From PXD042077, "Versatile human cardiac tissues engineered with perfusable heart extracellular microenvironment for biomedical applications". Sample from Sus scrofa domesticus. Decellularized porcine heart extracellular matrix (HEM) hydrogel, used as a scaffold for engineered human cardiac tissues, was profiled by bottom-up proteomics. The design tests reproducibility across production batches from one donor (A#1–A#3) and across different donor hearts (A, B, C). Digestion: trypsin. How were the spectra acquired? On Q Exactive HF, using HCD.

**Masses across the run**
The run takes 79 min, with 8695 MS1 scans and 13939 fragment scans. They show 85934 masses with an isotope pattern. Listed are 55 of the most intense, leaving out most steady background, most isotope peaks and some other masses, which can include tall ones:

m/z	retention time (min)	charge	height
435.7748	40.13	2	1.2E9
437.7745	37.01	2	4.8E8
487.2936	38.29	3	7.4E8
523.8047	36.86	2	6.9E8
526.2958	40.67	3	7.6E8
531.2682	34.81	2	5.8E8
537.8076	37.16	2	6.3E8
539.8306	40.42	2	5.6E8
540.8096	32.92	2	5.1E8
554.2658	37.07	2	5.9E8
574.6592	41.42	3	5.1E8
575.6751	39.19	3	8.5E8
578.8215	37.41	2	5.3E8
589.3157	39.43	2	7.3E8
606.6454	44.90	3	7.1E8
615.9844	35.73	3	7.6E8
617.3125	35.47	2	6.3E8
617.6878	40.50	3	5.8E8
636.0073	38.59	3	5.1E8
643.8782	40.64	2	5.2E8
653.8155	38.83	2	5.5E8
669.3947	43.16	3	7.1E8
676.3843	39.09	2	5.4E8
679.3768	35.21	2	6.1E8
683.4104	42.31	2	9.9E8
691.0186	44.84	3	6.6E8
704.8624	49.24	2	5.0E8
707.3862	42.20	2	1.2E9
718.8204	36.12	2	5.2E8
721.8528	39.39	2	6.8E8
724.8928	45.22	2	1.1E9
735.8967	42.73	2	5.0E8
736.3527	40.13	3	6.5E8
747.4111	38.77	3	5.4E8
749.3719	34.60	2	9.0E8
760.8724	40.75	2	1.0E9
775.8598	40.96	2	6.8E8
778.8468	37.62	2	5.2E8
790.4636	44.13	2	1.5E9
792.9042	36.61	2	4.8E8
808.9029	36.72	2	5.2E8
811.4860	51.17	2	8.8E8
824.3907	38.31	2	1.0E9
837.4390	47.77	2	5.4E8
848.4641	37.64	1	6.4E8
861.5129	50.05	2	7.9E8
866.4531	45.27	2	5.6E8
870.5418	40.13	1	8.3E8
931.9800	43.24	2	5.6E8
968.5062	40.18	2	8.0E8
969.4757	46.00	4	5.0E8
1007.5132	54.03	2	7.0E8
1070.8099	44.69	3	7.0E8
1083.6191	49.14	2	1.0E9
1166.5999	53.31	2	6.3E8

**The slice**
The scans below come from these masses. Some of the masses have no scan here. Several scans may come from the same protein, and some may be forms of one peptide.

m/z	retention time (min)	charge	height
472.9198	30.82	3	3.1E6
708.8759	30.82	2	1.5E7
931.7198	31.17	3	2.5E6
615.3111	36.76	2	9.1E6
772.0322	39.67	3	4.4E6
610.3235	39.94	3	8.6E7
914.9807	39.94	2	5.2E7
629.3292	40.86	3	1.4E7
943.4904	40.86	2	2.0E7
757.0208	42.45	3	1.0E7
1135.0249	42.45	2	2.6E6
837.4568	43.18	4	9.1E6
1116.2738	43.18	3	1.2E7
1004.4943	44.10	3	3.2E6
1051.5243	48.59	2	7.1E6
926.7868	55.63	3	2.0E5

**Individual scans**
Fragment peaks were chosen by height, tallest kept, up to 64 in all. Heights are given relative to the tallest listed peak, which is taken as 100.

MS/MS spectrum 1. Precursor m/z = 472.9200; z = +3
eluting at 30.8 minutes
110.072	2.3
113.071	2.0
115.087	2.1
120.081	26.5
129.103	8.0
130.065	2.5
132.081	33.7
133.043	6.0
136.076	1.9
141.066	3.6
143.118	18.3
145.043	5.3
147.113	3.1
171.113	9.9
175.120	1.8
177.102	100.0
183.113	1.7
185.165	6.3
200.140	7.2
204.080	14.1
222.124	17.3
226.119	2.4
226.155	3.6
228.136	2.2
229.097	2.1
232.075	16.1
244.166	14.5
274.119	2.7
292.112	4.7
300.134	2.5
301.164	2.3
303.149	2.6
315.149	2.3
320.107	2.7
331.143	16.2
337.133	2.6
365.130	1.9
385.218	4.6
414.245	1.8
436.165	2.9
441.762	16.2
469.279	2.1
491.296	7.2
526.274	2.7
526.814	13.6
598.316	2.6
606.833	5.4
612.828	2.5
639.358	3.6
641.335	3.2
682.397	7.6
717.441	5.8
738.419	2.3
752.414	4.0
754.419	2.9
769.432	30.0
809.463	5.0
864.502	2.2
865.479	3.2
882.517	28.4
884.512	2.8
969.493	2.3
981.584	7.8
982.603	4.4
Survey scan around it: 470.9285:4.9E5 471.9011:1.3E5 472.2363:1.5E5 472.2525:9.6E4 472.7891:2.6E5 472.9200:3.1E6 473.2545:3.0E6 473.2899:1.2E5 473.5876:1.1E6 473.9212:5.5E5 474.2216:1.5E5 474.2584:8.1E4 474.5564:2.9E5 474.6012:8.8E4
ID: (cam)-FC(cam)AVISGRPQPK
Match confidence: 85%
Alternatives: another sequence or form (confidence 15%)
Fragment annotation: 120.081 Imm-F; 129.103 y1-18; 133.043 Imm-C(cam); 143.118 int(AV-28); 147.113 y1; 171.113 int(AV); 177.102 a1; 204.080 int(C(cam)A-28); 226.119 int(PQ); 226.155 y2-18; 232.075 int(C(cam)A); 244.166 y2; 301.164 int(SGR); 331.143 int(C(cam)AV); 337.133 a2; 365.130 b2; 385.218 y7^2; 414.245 int(ISGR); 436.165 b3; 441.762 y8^2; 469.279 y4; 491.296 y9^2; 526.814 y10^2; 598.316 y11-17^2; 606.833 y11^2; 682.397 y6; 769.432 y7; 864.502 y8-18; 882.517 y8; 981.584 y9

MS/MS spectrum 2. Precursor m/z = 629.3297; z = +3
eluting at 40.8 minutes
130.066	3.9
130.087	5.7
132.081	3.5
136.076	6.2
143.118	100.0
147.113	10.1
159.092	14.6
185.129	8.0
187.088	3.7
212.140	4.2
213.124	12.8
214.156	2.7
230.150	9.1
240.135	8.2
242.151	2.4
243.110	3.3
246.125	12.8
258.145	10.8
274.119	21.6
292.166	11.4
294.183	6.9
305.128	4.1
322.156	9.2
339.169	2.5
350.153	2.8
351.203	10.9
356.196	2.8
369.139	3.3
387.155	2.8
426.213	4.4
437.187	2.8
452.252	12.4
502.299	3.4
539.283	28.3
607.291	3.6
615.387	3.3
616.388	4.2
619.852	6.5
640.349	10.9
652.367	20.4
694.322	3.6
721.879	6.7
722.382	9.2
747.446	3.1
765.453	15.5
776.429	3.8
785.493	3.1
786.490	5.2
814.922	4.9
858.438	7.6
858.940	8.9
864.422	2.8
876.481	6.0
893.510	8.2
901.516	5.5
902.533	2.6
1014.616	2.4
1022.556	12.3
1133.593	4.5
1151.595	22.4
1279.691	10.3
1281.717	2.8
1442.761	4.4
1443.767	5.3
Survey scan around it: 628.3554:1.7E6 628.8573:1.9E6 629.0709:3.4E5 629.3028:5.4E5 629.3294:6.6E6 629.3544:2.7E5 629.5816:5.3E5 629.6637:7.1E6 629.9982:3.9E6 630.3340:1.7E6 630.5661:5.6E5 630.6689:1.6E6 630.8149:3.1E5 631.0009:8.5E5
ID: (cam)-ISWYKEEQLLSTGFK
Match confidence: 90%
Fragment annotation: 130.087 y1-17; 136.076 Imm-Y; 143.118 a1; 147.113 y1; 159.092 Imm-W; 214.156 int(QL-28); 230.150 a2; 240.135 b2-18; 242.151 int(QL); 246.125 int(SW-28); 258.145 b2; 274.119 int(SW); 292.166 int(YK); 294.183 y2; 322.156 int(WY-28); 350.153 int(WY); 351.203 y3; 369.139 int(EEQ-18); 387.155 int(EEQ); 426.213 b3-18; 452.252 y4; 539.283 y5; 607.291 b4; 640.349 y11^2; 652.367 y6; 721.879 y12^2; 722.382 y12^2+i; 747.446 y7-18; 765.453 y7; 814.922 y13^2; 858.438 y14^2; 858.940 y14^2+i; 864.422 b6; 876.481 y8-17; 893.510 y8; 1022.556 y9; 1133.593 y10-18; 1151.595 y10; 1279.691 y11; 1442.761 y12; 1443.767 y12+i

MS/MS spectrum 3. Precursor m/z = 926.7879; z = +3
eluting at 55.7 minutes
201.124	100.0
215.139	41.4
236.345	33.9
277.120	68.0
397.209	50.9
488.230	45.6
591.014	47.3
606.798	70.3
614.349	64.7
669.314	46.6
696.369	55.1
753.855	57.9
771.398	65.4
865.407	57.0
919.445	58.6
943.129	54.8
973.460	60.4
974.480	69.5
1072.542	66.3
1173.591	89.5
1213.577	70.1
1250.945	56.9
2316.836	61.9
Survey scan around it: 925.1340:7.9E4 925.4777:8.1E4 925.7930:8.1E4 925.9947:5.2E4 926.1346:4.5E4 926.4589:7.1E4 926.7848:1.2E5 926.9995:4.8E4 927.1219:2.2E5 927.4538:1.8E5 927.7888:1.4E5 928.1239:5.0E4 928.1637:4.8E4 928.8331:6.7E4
ID: DINAEEKDTITFEVTVNYEGISYK
Match confidence: 90%
Fragment annotation: 201.124 a2; 215.139 int(TI); 277.120 int(FE); 397.209 y3; 606.798 b11-18^2; 696.369 y6; 753.855 b13^2; 973.460 y8; 1072.542 y9; 1173.591 y10; 1213.577 b11-17

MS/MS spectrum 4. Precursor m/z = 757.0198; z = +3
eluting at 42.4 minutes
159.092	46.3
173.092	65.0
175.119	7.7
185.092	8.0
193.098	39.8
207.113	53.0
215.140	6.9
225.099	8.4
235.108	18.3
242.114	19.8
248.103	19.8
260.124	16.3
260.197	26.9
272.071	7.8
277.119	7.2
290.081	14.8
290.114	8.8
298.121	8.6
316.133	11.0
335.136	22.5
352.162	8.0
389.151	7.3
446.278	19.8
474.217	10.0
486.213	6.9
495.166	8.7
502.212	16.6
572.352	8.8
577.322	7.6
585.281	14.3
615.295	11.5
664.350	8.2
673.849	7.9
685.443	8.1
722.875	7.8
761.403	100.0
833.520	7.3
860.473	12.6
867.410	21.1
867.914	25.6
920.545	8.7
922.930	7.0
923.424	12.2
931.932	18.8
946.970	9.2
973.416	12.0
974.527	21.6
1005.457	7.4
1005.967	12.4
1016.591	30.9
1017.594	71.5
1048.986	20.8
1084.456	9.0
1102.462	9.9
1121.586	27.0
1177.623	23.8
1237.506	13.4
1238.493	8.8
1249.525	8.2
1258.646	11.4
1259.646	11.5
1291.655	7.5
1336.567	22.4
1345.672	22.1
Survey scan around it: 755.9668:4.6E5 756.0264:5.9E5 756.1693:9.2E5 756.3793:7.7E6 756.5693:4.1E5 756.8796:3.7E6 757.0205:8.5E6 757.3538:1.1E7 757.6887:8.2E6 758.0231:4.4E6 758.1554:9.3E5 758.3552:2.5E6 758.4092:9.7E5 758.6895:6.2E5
ID: TASFEC(cam)EVSHFNVPSMWLK
Match confidence: 99%
Fragment annotation: 159.092 Imm-W; 173.092 b2; 185.092 int(PS); 207.113 int(SF-28); 225.099 int(SH); 235.108 int(SF); 242.114 b3-18; 260.124 b3; 260.197 y2; 272.071 int(EC(cam)-18); 277.119 int(FE); 290.081 int(EC(cam)); 298.121 int(PSM-18); 316.133 int(PSM); 389.151 int(C(cam)EV); 446.278 y3; 486.213 int(SHFN); 502.212 int(PSMW); 577.322 y4; 615.295 int(PSMWL); 664.350 y5; 722.875 y12^2; 761.403 y6; 860.473 y7; 867.410 y14^2; 867.914 y14^2+i; 922.930 y15-18^2; 923.424 y15-17^2; 931.932 y15^2; 974.527 y8; 1005.457 y16^2; 1005.967 y16^2+i; 1048.986 y17^2; 1121.586 y9; 1258.646 y10; 1259.646 y10+i; 1345.672 y11

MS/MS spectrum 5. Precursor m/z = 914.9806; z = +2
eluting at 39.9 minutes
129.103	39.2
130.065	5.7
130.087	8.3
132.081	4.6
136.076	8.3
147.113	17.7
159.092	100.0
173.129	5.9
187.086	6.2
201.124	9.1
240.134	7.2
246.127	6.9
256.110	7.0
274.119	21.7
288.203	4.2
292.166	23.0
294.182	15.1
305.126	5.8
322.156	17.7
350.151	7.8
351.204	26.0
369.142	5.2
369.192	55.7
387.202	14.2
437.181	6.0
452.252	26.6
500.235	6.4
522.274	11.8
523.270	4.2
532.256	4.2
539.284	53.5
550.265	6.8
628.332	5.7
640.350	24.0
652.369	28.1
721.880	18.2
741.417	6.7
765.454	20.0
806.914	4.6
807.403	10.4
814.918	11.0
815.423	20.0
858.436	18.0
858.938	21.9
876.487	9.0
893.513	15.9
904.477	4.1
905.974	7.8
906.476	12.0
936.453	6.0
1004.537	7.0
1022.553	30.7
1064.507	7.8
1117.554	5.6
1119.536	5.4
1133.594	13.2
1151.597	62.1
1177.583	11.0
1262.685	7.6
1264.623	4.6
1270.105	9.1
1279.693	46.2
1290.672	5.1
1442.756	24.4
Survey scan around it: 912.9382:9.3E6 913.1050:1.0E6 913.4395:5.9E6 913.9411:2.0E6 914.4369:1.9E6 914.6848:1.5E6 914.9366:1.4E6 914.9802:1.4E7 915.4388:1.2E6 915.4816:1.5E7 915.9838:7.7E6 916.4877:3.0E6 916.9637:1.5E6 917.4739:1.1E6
Relative to scan 2, the neutral mass is about 57.02 Da lighter. The peaks in common include scan 2's y9, y10, y11, y11^2, y12, y12^2, y13^2 and y14^2. Shifted by that mass: that scan's b2 to 201.124, b4 to 550.265, b6 to 807.403.
ID: ISWYKEEQLLSTGFK
Match confidence: 99%
Fragment annotation: 129.103 y1-18; 130.087 y1-17; 136.076 Imm-Y; 147.113 y1; 159.092 Imm-W; 173.129 a2; 201.124 b2; 246.127 int(SW-28); 256.110 int(SW-18); 274.119 int(SW); 292.166 int(YK); 294.182 y2; 322.156 int(WY-28); 350.151 int(WY); 351.204 y3; 369.192 b3-18; 387.202 b3; 437.181 int(SWY); 452.252 y4; 500.235 int(EEQL); 522.274 a4; 532.256 b4-18; 539.284 y5; 550.265 b4; 640.350 y11^2; 652.369 y6; 721.880 y12^2; 765.454 y7; 807.403 b6; 814.918 y13^2; 815.423 y13^2+i; 858.436 y14^2; 858.938 y14^2+i; 876.487 y8-17; 893.513 y8; 905.974 parent-18^2; 906.476 parent-17^2; 936.453 b7; 1004.537 y9-18; 1022.553 y9; 1064.507 b8; 1133.594 y10-18; 1151.597 y10; 1177.583 b9; 1262.685 a10; 1279.693 y11; 1290.672 b10; 1442.756 y12

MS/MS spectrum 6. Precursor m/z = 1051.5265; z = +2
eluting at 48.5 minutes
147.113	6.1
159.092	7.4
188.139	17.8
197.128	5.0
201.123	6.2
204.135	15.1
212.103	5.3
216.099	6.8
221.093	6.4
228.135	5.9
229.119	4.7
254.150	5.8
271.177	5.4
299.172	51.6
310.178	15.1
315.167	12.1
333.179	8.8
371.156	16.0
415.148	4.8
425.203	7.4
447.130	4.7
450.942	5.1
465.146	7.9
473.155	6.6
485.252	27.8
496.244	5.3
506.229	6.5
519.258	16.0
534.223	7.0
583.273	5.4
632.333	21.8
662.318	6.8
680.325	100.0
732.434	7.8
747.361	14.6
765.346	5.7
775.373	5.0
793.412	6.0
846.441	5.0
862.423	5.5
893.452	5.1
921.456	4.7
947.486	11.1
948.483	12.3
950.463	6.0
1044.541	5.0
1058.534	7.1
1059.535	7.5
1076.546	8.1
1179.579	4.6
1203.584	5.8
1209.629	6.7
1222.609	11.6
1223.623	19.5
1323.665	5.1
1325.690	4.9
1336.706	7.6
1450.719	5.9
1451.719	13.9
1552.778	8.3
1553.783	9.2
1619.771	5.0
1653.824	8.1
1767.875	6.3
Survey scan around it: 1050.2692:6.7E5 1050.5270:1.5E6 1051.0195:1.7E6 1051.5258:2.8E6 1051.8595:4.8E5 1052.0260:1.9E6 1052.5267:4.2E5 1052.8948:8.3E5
ID: (cam)-IQWFFNGVM(ox)LIPSADYK
Match confidence: 75%
Alternatives: another sequence or form (confidence 25%)
Fragment annotation: 147.113 y1; 159.092 Imm-W; 271.177 a2; 299.172 b2; 310.178 y2; 371.156 int(PSAD); 425.203 y3; 485.252 b3; 496.244 y4; 534.223 int(PSADY); 583.273 y5; 662.318 y6-18; 680.325 y6; 793.412 y7; 893.452 y15-18^2; 950.463 b7; 1209.629 y11; 1323.665 y12

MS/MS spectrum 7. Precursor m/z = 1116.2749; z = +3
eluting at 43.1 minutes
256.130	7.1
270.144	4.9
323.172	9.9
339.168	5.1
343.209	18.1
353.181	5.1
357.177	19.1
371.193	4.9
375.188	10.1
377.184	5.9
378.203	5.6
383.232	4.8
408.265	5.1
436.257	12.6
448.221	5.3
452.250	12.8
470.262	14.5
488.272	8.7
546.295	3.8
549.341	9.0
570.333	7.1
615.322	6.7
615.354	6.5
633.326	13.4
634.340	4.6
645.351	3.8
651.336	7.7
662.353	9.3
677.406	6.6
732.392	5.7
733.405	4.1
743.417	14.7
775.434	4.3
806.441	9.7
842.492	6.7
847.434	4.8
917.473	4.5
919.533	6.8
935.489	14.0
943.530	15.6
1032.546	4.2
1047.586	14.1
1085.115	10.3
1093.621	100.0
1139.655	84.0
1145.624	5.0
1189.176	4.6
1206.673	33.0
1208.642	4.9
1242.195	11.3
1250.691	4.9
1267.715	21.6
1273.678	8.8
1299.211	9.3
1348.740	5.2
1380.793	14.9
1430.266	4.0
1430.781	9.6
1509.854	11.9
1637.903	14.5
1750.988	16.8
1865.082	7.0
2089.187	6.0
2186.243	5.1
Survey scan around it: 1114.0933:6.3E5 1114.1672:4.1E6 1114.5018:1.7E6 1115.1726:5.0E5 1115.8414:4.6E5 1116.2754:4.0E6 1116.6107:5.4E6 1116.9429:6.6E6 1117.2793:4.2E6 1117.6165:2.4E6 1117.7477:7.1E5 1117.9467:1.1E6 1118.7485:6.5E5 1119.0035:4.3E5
ID: SSVTLYVNAPEPPQILQELQPVTVQSGKPAR
Match confidence: 99%
Fragment annotation: 256.130 b3-18; 323.172 int(PPQ); 343.209 y3; 353.181 int(LQE-18); 357.177 b4-18; 371.193 int(LQE); 375.188 b4; 377.184 int(YVN); 378.203 int(TLY); 436.257 int(PPQI); 448.221 int(YVNA); 470.262 b5-18; 488.272 b5; 549.341 int(PPQIL); 570.333 y11^2; 615.354 y6; 633.326 b6-18; 651.336 b6; 662.353 int(PEPPQI); 732.392 b7-18; 743.417 y7; 842.492 y8; 847.434 b8-17; 917.473 b9-18; 935.489 b9; 943.530 y9; 1032.546 b10; 1085.115 y20-17^2; 1093.621 y20^2; 1139.655 y11; 1206.673 y22^2; 1242.195 y23^2; 1250.691 y12-17; 1267.715 y12; 1299.211 y24^2; 1348.740 y25^2; 1380.793 y13; 1430.266 y26^2; 1509.854 y14; 1637.903 y15; 1750.988 y16; 2089.187 y19; 2186.243 y20

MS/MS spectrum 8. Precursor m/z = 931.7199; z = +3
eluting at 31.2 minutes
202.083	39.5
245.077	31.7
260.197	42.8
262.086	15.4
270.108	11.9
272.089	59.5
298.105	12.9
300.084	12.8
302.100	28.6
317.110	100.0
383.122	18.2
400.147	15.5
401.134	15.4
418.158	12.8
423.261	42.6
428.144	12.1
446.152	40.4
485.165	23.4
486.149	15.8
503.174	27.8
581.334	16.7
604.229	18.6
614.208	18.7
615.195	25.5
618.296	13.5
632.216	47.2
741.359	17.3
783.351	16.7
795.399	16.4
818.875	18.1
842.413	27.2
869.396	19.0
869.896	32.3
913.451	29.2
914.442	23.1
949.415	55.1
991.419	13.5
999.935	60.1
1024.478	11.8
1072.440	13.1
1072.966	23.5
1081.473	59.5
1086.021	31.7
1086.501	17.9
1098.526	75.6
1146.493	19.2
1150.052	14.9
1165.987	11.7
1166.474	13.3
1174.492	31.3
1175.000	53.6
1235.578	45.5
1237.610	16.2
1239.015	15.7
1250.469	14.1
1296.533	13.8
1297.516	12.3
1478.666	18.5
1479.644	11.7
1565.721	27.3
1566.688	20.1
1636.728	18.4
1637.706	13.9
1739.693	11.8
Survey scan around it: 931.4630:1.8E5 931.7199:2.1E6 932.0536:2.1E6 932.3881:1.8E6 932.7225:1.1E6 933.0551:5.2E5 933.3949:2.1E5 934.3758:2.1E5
ID: (cam)-SGDEGEYTC(cam)TASNEHGQATC(cam)SAYLK
Match confidence: 65%
Alternatives: another sequence or form (confidence 35%)
Fragment annotation: 202.083 b2; 245.077 int(DE); 260.197 y2; 262.086 int(TC(cam)); 302.100 int(GDE); 317.110 b3; 418.158 a4; 423.261 y3; 428.144 b4-18; 446.152 b4; 485.165 b5-18; 503.174 b5; 581.334 y5; 614.208 b6-18; 618.296 y11^2; 632.216 b6; 741.359 y6; 783.351 y14^2; 818.875 y15^2; 842.413 y7; 869.396 y16^2; 869.896 y16^2+i; 913.451 y8; 949.415 y17^2; 991.419 y18-17^2; 999.935 y18^2; 1024.478 y9-17; 1072.966 y19-17^2; 1081.473 y19^2; 1098.526 y10; 1165.987 y21-17^2; 1174.492 y21^2; 1175.000 y21^2+i; 1235.578 y11; 1239.015 y22^2; 1296.533 y23^2; 1478.666 y13; 1565.721 y14; 1636.728 y15

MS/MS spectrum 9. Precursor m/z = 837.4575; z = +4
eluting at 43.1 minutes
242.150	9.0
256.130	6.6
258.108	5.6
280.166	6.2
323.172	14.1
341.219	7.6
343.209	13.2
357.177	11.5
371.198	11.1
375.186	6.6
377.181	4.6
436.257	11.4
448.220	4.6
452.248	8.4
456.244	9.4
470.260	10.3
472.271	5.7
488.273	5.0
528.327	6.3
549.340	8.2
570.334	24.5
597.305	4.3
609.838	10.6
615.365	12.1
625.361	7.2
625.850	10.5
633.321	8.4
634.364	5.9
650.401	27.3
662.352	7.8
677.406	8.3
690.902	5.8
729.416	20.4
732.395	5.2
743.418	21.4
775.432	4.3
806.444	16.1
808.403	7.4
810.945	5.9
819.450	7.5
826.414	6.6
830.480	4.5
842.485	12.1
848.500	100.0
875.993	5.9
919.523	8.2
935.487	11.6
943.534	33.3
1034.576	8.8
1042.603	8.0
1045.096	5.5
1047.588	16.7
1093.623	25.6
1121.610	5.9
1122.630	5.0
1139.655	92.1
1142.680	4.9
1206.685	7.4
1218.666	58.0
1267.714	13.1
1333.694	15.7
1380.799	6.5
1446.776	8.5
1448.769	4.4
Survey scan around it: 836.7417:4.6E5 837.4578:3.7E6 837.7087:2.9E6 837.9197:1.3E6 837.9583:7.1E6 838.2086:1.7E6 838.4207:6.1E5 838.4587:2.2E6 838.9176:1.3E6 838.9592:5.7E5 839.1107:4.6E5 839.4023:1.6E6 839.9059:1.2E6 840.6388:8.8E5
Same neutral mass as scan 7, at another charge and at about the same time. Recurring here: that scan's y7, y8, y9, y11, y11^2, y12, y13 and y20^2.
ID: SSVTLYVNAPEPPQILQELQPVTVQSGKPAR
Match confidence: 99%
Fragment annotation: 242.150 int(QI); 256.130 b3-18; 258.108 int(QE); 323.172 int(PPQ); 343.209 y3; 357.177 b4-18; 375.186 b4; 377.181 int(YVN); 436.257 int(PPQI); 448.220 int(YVNA); 470.260 b5-18; 472.271 y9^2; 488.273 b5; 528.327 y5; 549.340 int(PPQIL); 570.334 y11^2; 615.365 y6; 625.361 y12-18^2; 625.850 y12-17^2; 633.321 b6-18; 634.364 y12^2; 662.352 int(PEPPQI); 690.902 y13^2; 729.416 y20^3; 732.395 b7-18; 743.418 y7; 810.945 y15-17^2; 819.450 y15^2; 842.485 y8; 875.993 y16^2; 935.487 b9; 943.534 y9; 1042.603 y10; 1045.096 y19^2; 1093.623 y20^2; 1122.630 y11-17; 1139.655 y11; 1267.714 y12; 1380.799 y13

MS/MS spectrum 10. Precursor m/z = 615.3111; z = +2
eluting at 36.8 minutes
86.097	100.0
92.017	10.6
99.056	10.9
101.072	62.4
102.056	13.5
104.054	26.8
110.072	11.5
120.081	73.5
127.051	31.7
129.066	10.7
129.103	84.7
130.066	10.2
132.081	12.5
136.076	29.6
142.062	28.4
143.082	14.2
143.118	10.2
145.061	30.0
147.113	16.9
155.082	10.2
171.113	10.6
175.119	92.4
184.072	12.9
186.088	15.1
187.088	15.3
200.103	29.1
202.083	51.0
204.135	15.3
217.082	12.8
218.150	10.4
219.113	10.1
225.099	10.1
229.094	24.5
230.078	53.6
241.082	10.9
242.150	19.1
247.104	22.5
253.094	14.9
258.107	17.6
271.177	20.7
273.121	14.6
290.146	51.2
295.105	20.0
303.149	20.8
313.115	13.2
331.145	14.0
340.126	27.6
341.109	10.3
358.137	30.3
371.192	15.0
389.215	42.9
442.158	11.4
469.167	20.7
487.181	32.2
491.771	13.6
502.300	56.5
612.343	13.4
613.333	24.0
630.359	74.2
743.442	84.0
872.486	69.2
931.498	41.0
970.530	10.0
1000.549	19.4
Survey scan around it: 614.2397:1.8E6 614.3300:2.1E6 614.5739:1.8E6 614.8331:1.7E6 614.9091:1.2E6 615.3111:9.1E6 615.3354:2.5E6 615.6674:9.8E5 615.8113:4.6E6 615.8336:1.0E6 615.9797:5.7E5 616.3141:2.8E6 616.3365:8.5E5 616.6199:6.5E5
ID: (cam)-DGQELQLVDR
Match confidence: 65%
Alternatives: another sequence or form (confidence 35%)
Fragment annotation: 86.097 Imm-L/I; 101.072 Imm-Q; 102.056 Imm-E; 145.061 a1; 175.119 y1; 186.088 int(GQ); 202.083 a2; 230.078 b2; 242.150 int(LQ); 258.107 int(QE); 273.121 y2-17; 290.146 y2; 340.126 b3-18; 341.109 b3-17; 358.137 b3; 371.192 int(QEL); 389.215 y3; 469.167 b4-18; 487.181 b4; 491.771 y8-18^2; 502.300 y4; 612.343 y5-18; 613.333 y5-17; 630.359 y5; 743.442 y6; 872.486 y7; 1000.549 y8

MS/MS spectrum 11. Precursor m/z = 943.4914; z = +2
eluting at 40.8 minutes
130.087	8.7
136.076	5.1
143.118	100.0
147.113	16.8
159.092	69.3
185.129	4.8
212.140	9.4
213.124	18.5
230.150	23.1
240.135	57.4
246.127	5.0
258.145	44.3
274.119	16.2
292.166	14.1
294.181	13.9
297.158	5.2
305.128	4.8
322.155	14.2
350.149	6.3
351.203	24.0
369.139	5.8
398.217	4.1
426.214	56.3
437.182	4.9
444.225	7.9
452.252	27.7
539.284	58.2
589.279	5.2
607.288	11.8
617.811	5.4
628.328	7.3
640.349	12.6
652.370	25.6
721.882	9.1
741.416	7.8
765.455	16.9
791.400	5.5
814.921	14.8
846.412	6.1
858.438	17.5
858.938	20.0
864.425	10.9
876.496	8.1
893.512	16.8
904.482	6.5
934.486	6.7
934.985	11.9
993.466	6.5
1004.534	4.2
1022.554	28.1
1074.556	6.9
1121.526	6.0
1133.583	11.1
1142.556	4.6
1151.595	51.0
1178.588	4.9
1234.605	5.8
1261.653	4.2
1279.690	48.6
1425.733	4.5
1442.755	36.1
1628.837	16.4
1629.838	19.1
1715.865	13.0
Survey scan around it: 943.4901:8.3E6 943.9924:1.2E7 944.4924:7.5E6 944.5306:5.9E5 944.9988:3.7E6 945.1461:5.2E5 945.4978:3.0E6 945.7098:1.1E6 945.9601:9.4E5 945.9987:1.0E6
The same neutral mass as scan 2, at another charge and at about the same time. Shared peaks include scan 2's y9, y10, y11, y11^2, y12, y12^2, y13^2 and y14^2.
ID: (cam)-ISWYKEEQLLSTGFK
Match confidence: 90%
Fragment annotation: 130.087 y1-17; 136.076 Imm-Y; 143.118 a1; 147.113 y1; 159.092 Imm-W; 230.150 a2; 240.135 b2-18; 258.145 b2; 274.119 int(SW); 292.166 int(YK); 294.181 y2; 322.155 int(WY-28); 350.149 int(WY); 351.203 y3; 426.214 b3-18; 437.182 int(SWY); 444.225 b3; 452.252 y4; 539.284 y5; 589.279 b4-18; 607.288 b4; 617.811 b9^2; 640.349 y11^2; 652.370 y6; 721.882 y12^2; 765.455 y7; 814.921 y13^2; 846.412 b6-18; 858.438 y14^2; 858.938 y14^2+i; 864.425 b6; 893.512 y8; 934.486 parent-18^2; 934.985 parent-17^2; 993.466 b7; 1004.534 y9-18; 1022.554 y9; 1121.526 b8; 1133.583 y10-18; 1151.595 y10; 1234.605 b9; 1279.690 y11; 1425.733 y12-17; 1442.755 y12; 1628.837 y13; 1629.838 y13+i; 1715.865 y14

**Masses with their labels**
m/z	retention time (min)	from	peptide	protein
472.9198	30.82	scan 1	(cam)-FC(cam)AVISGRPQPK	Titin (A0A8D0P1X1)
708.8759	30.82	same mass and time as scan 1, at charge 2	(cam)-FC(cam)AVISGRPQPK	Titin (A0A8D0P1X1)
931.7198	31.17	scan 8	(cam)-SGDEGEYTC(cam)TASNEHGQATC(cam)SAYLK (uncertain)	Titin (A0A8D0P1X1), if the peptide is right
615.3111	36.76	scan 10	(cam)-DGQELQLVDR (uncertain)	Titin (A0A8D0P1X1), if the peptide is right
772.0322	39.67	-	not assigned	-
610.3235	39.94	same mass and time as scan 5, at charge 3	ISWYKEEQLLSTGFK	Titin (A0A8D0P1X1)
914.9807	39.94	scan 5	ISWYKEEQLLSTGFK	Titin (A0A8D0P1X1)
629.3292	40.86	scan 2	(cam)-ISWYKEEQLLSTGFK	Titin (A0A8D0P1X1)
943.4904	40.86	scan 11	(cam)-ISWYKEEQLLSTGFK	Titin (A0A8D0P1X1)
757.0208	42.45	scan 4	TASFEC(cam)EVSHFNVPSMWLK	Titin (A0A8D0P1X1)
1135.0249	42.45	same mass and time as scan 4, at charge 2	TASFEC(cam)EVSHFNVPSMWLK	Titin (A0A8D0P1X1)
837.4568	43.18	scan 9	SSVTLYVNAPEPPQILQELQPVTVQSGKPAR	Titin (A0A8D0P1X1)
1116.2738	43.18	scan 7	SSVTLYVNAPEPPQILQELQPVTVQSGKPAR	Titin (A0A8D0P1X1)
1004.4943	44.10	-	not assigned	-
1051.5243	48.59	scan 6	(cam)-IQWFFNGVM(ox)LIPSADYK (uncertain)	Titin (A0A8D0P1X1), if the peptide is right
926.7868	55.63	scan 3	DINAEEKDTITFEVTVNYEGISYK	Titin (A0A8D0P1X1)

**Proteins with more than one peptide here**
- Scans 1, 2, 3, 4, 5, 7, 9 and 11: 5 peptides of Titin (A0A8D0P1X1). These scans cover residues 2848-2866, 2927-2950 and 3177-3234 of its 27034 residues. Scans 6, 8 and 10 may belong here too.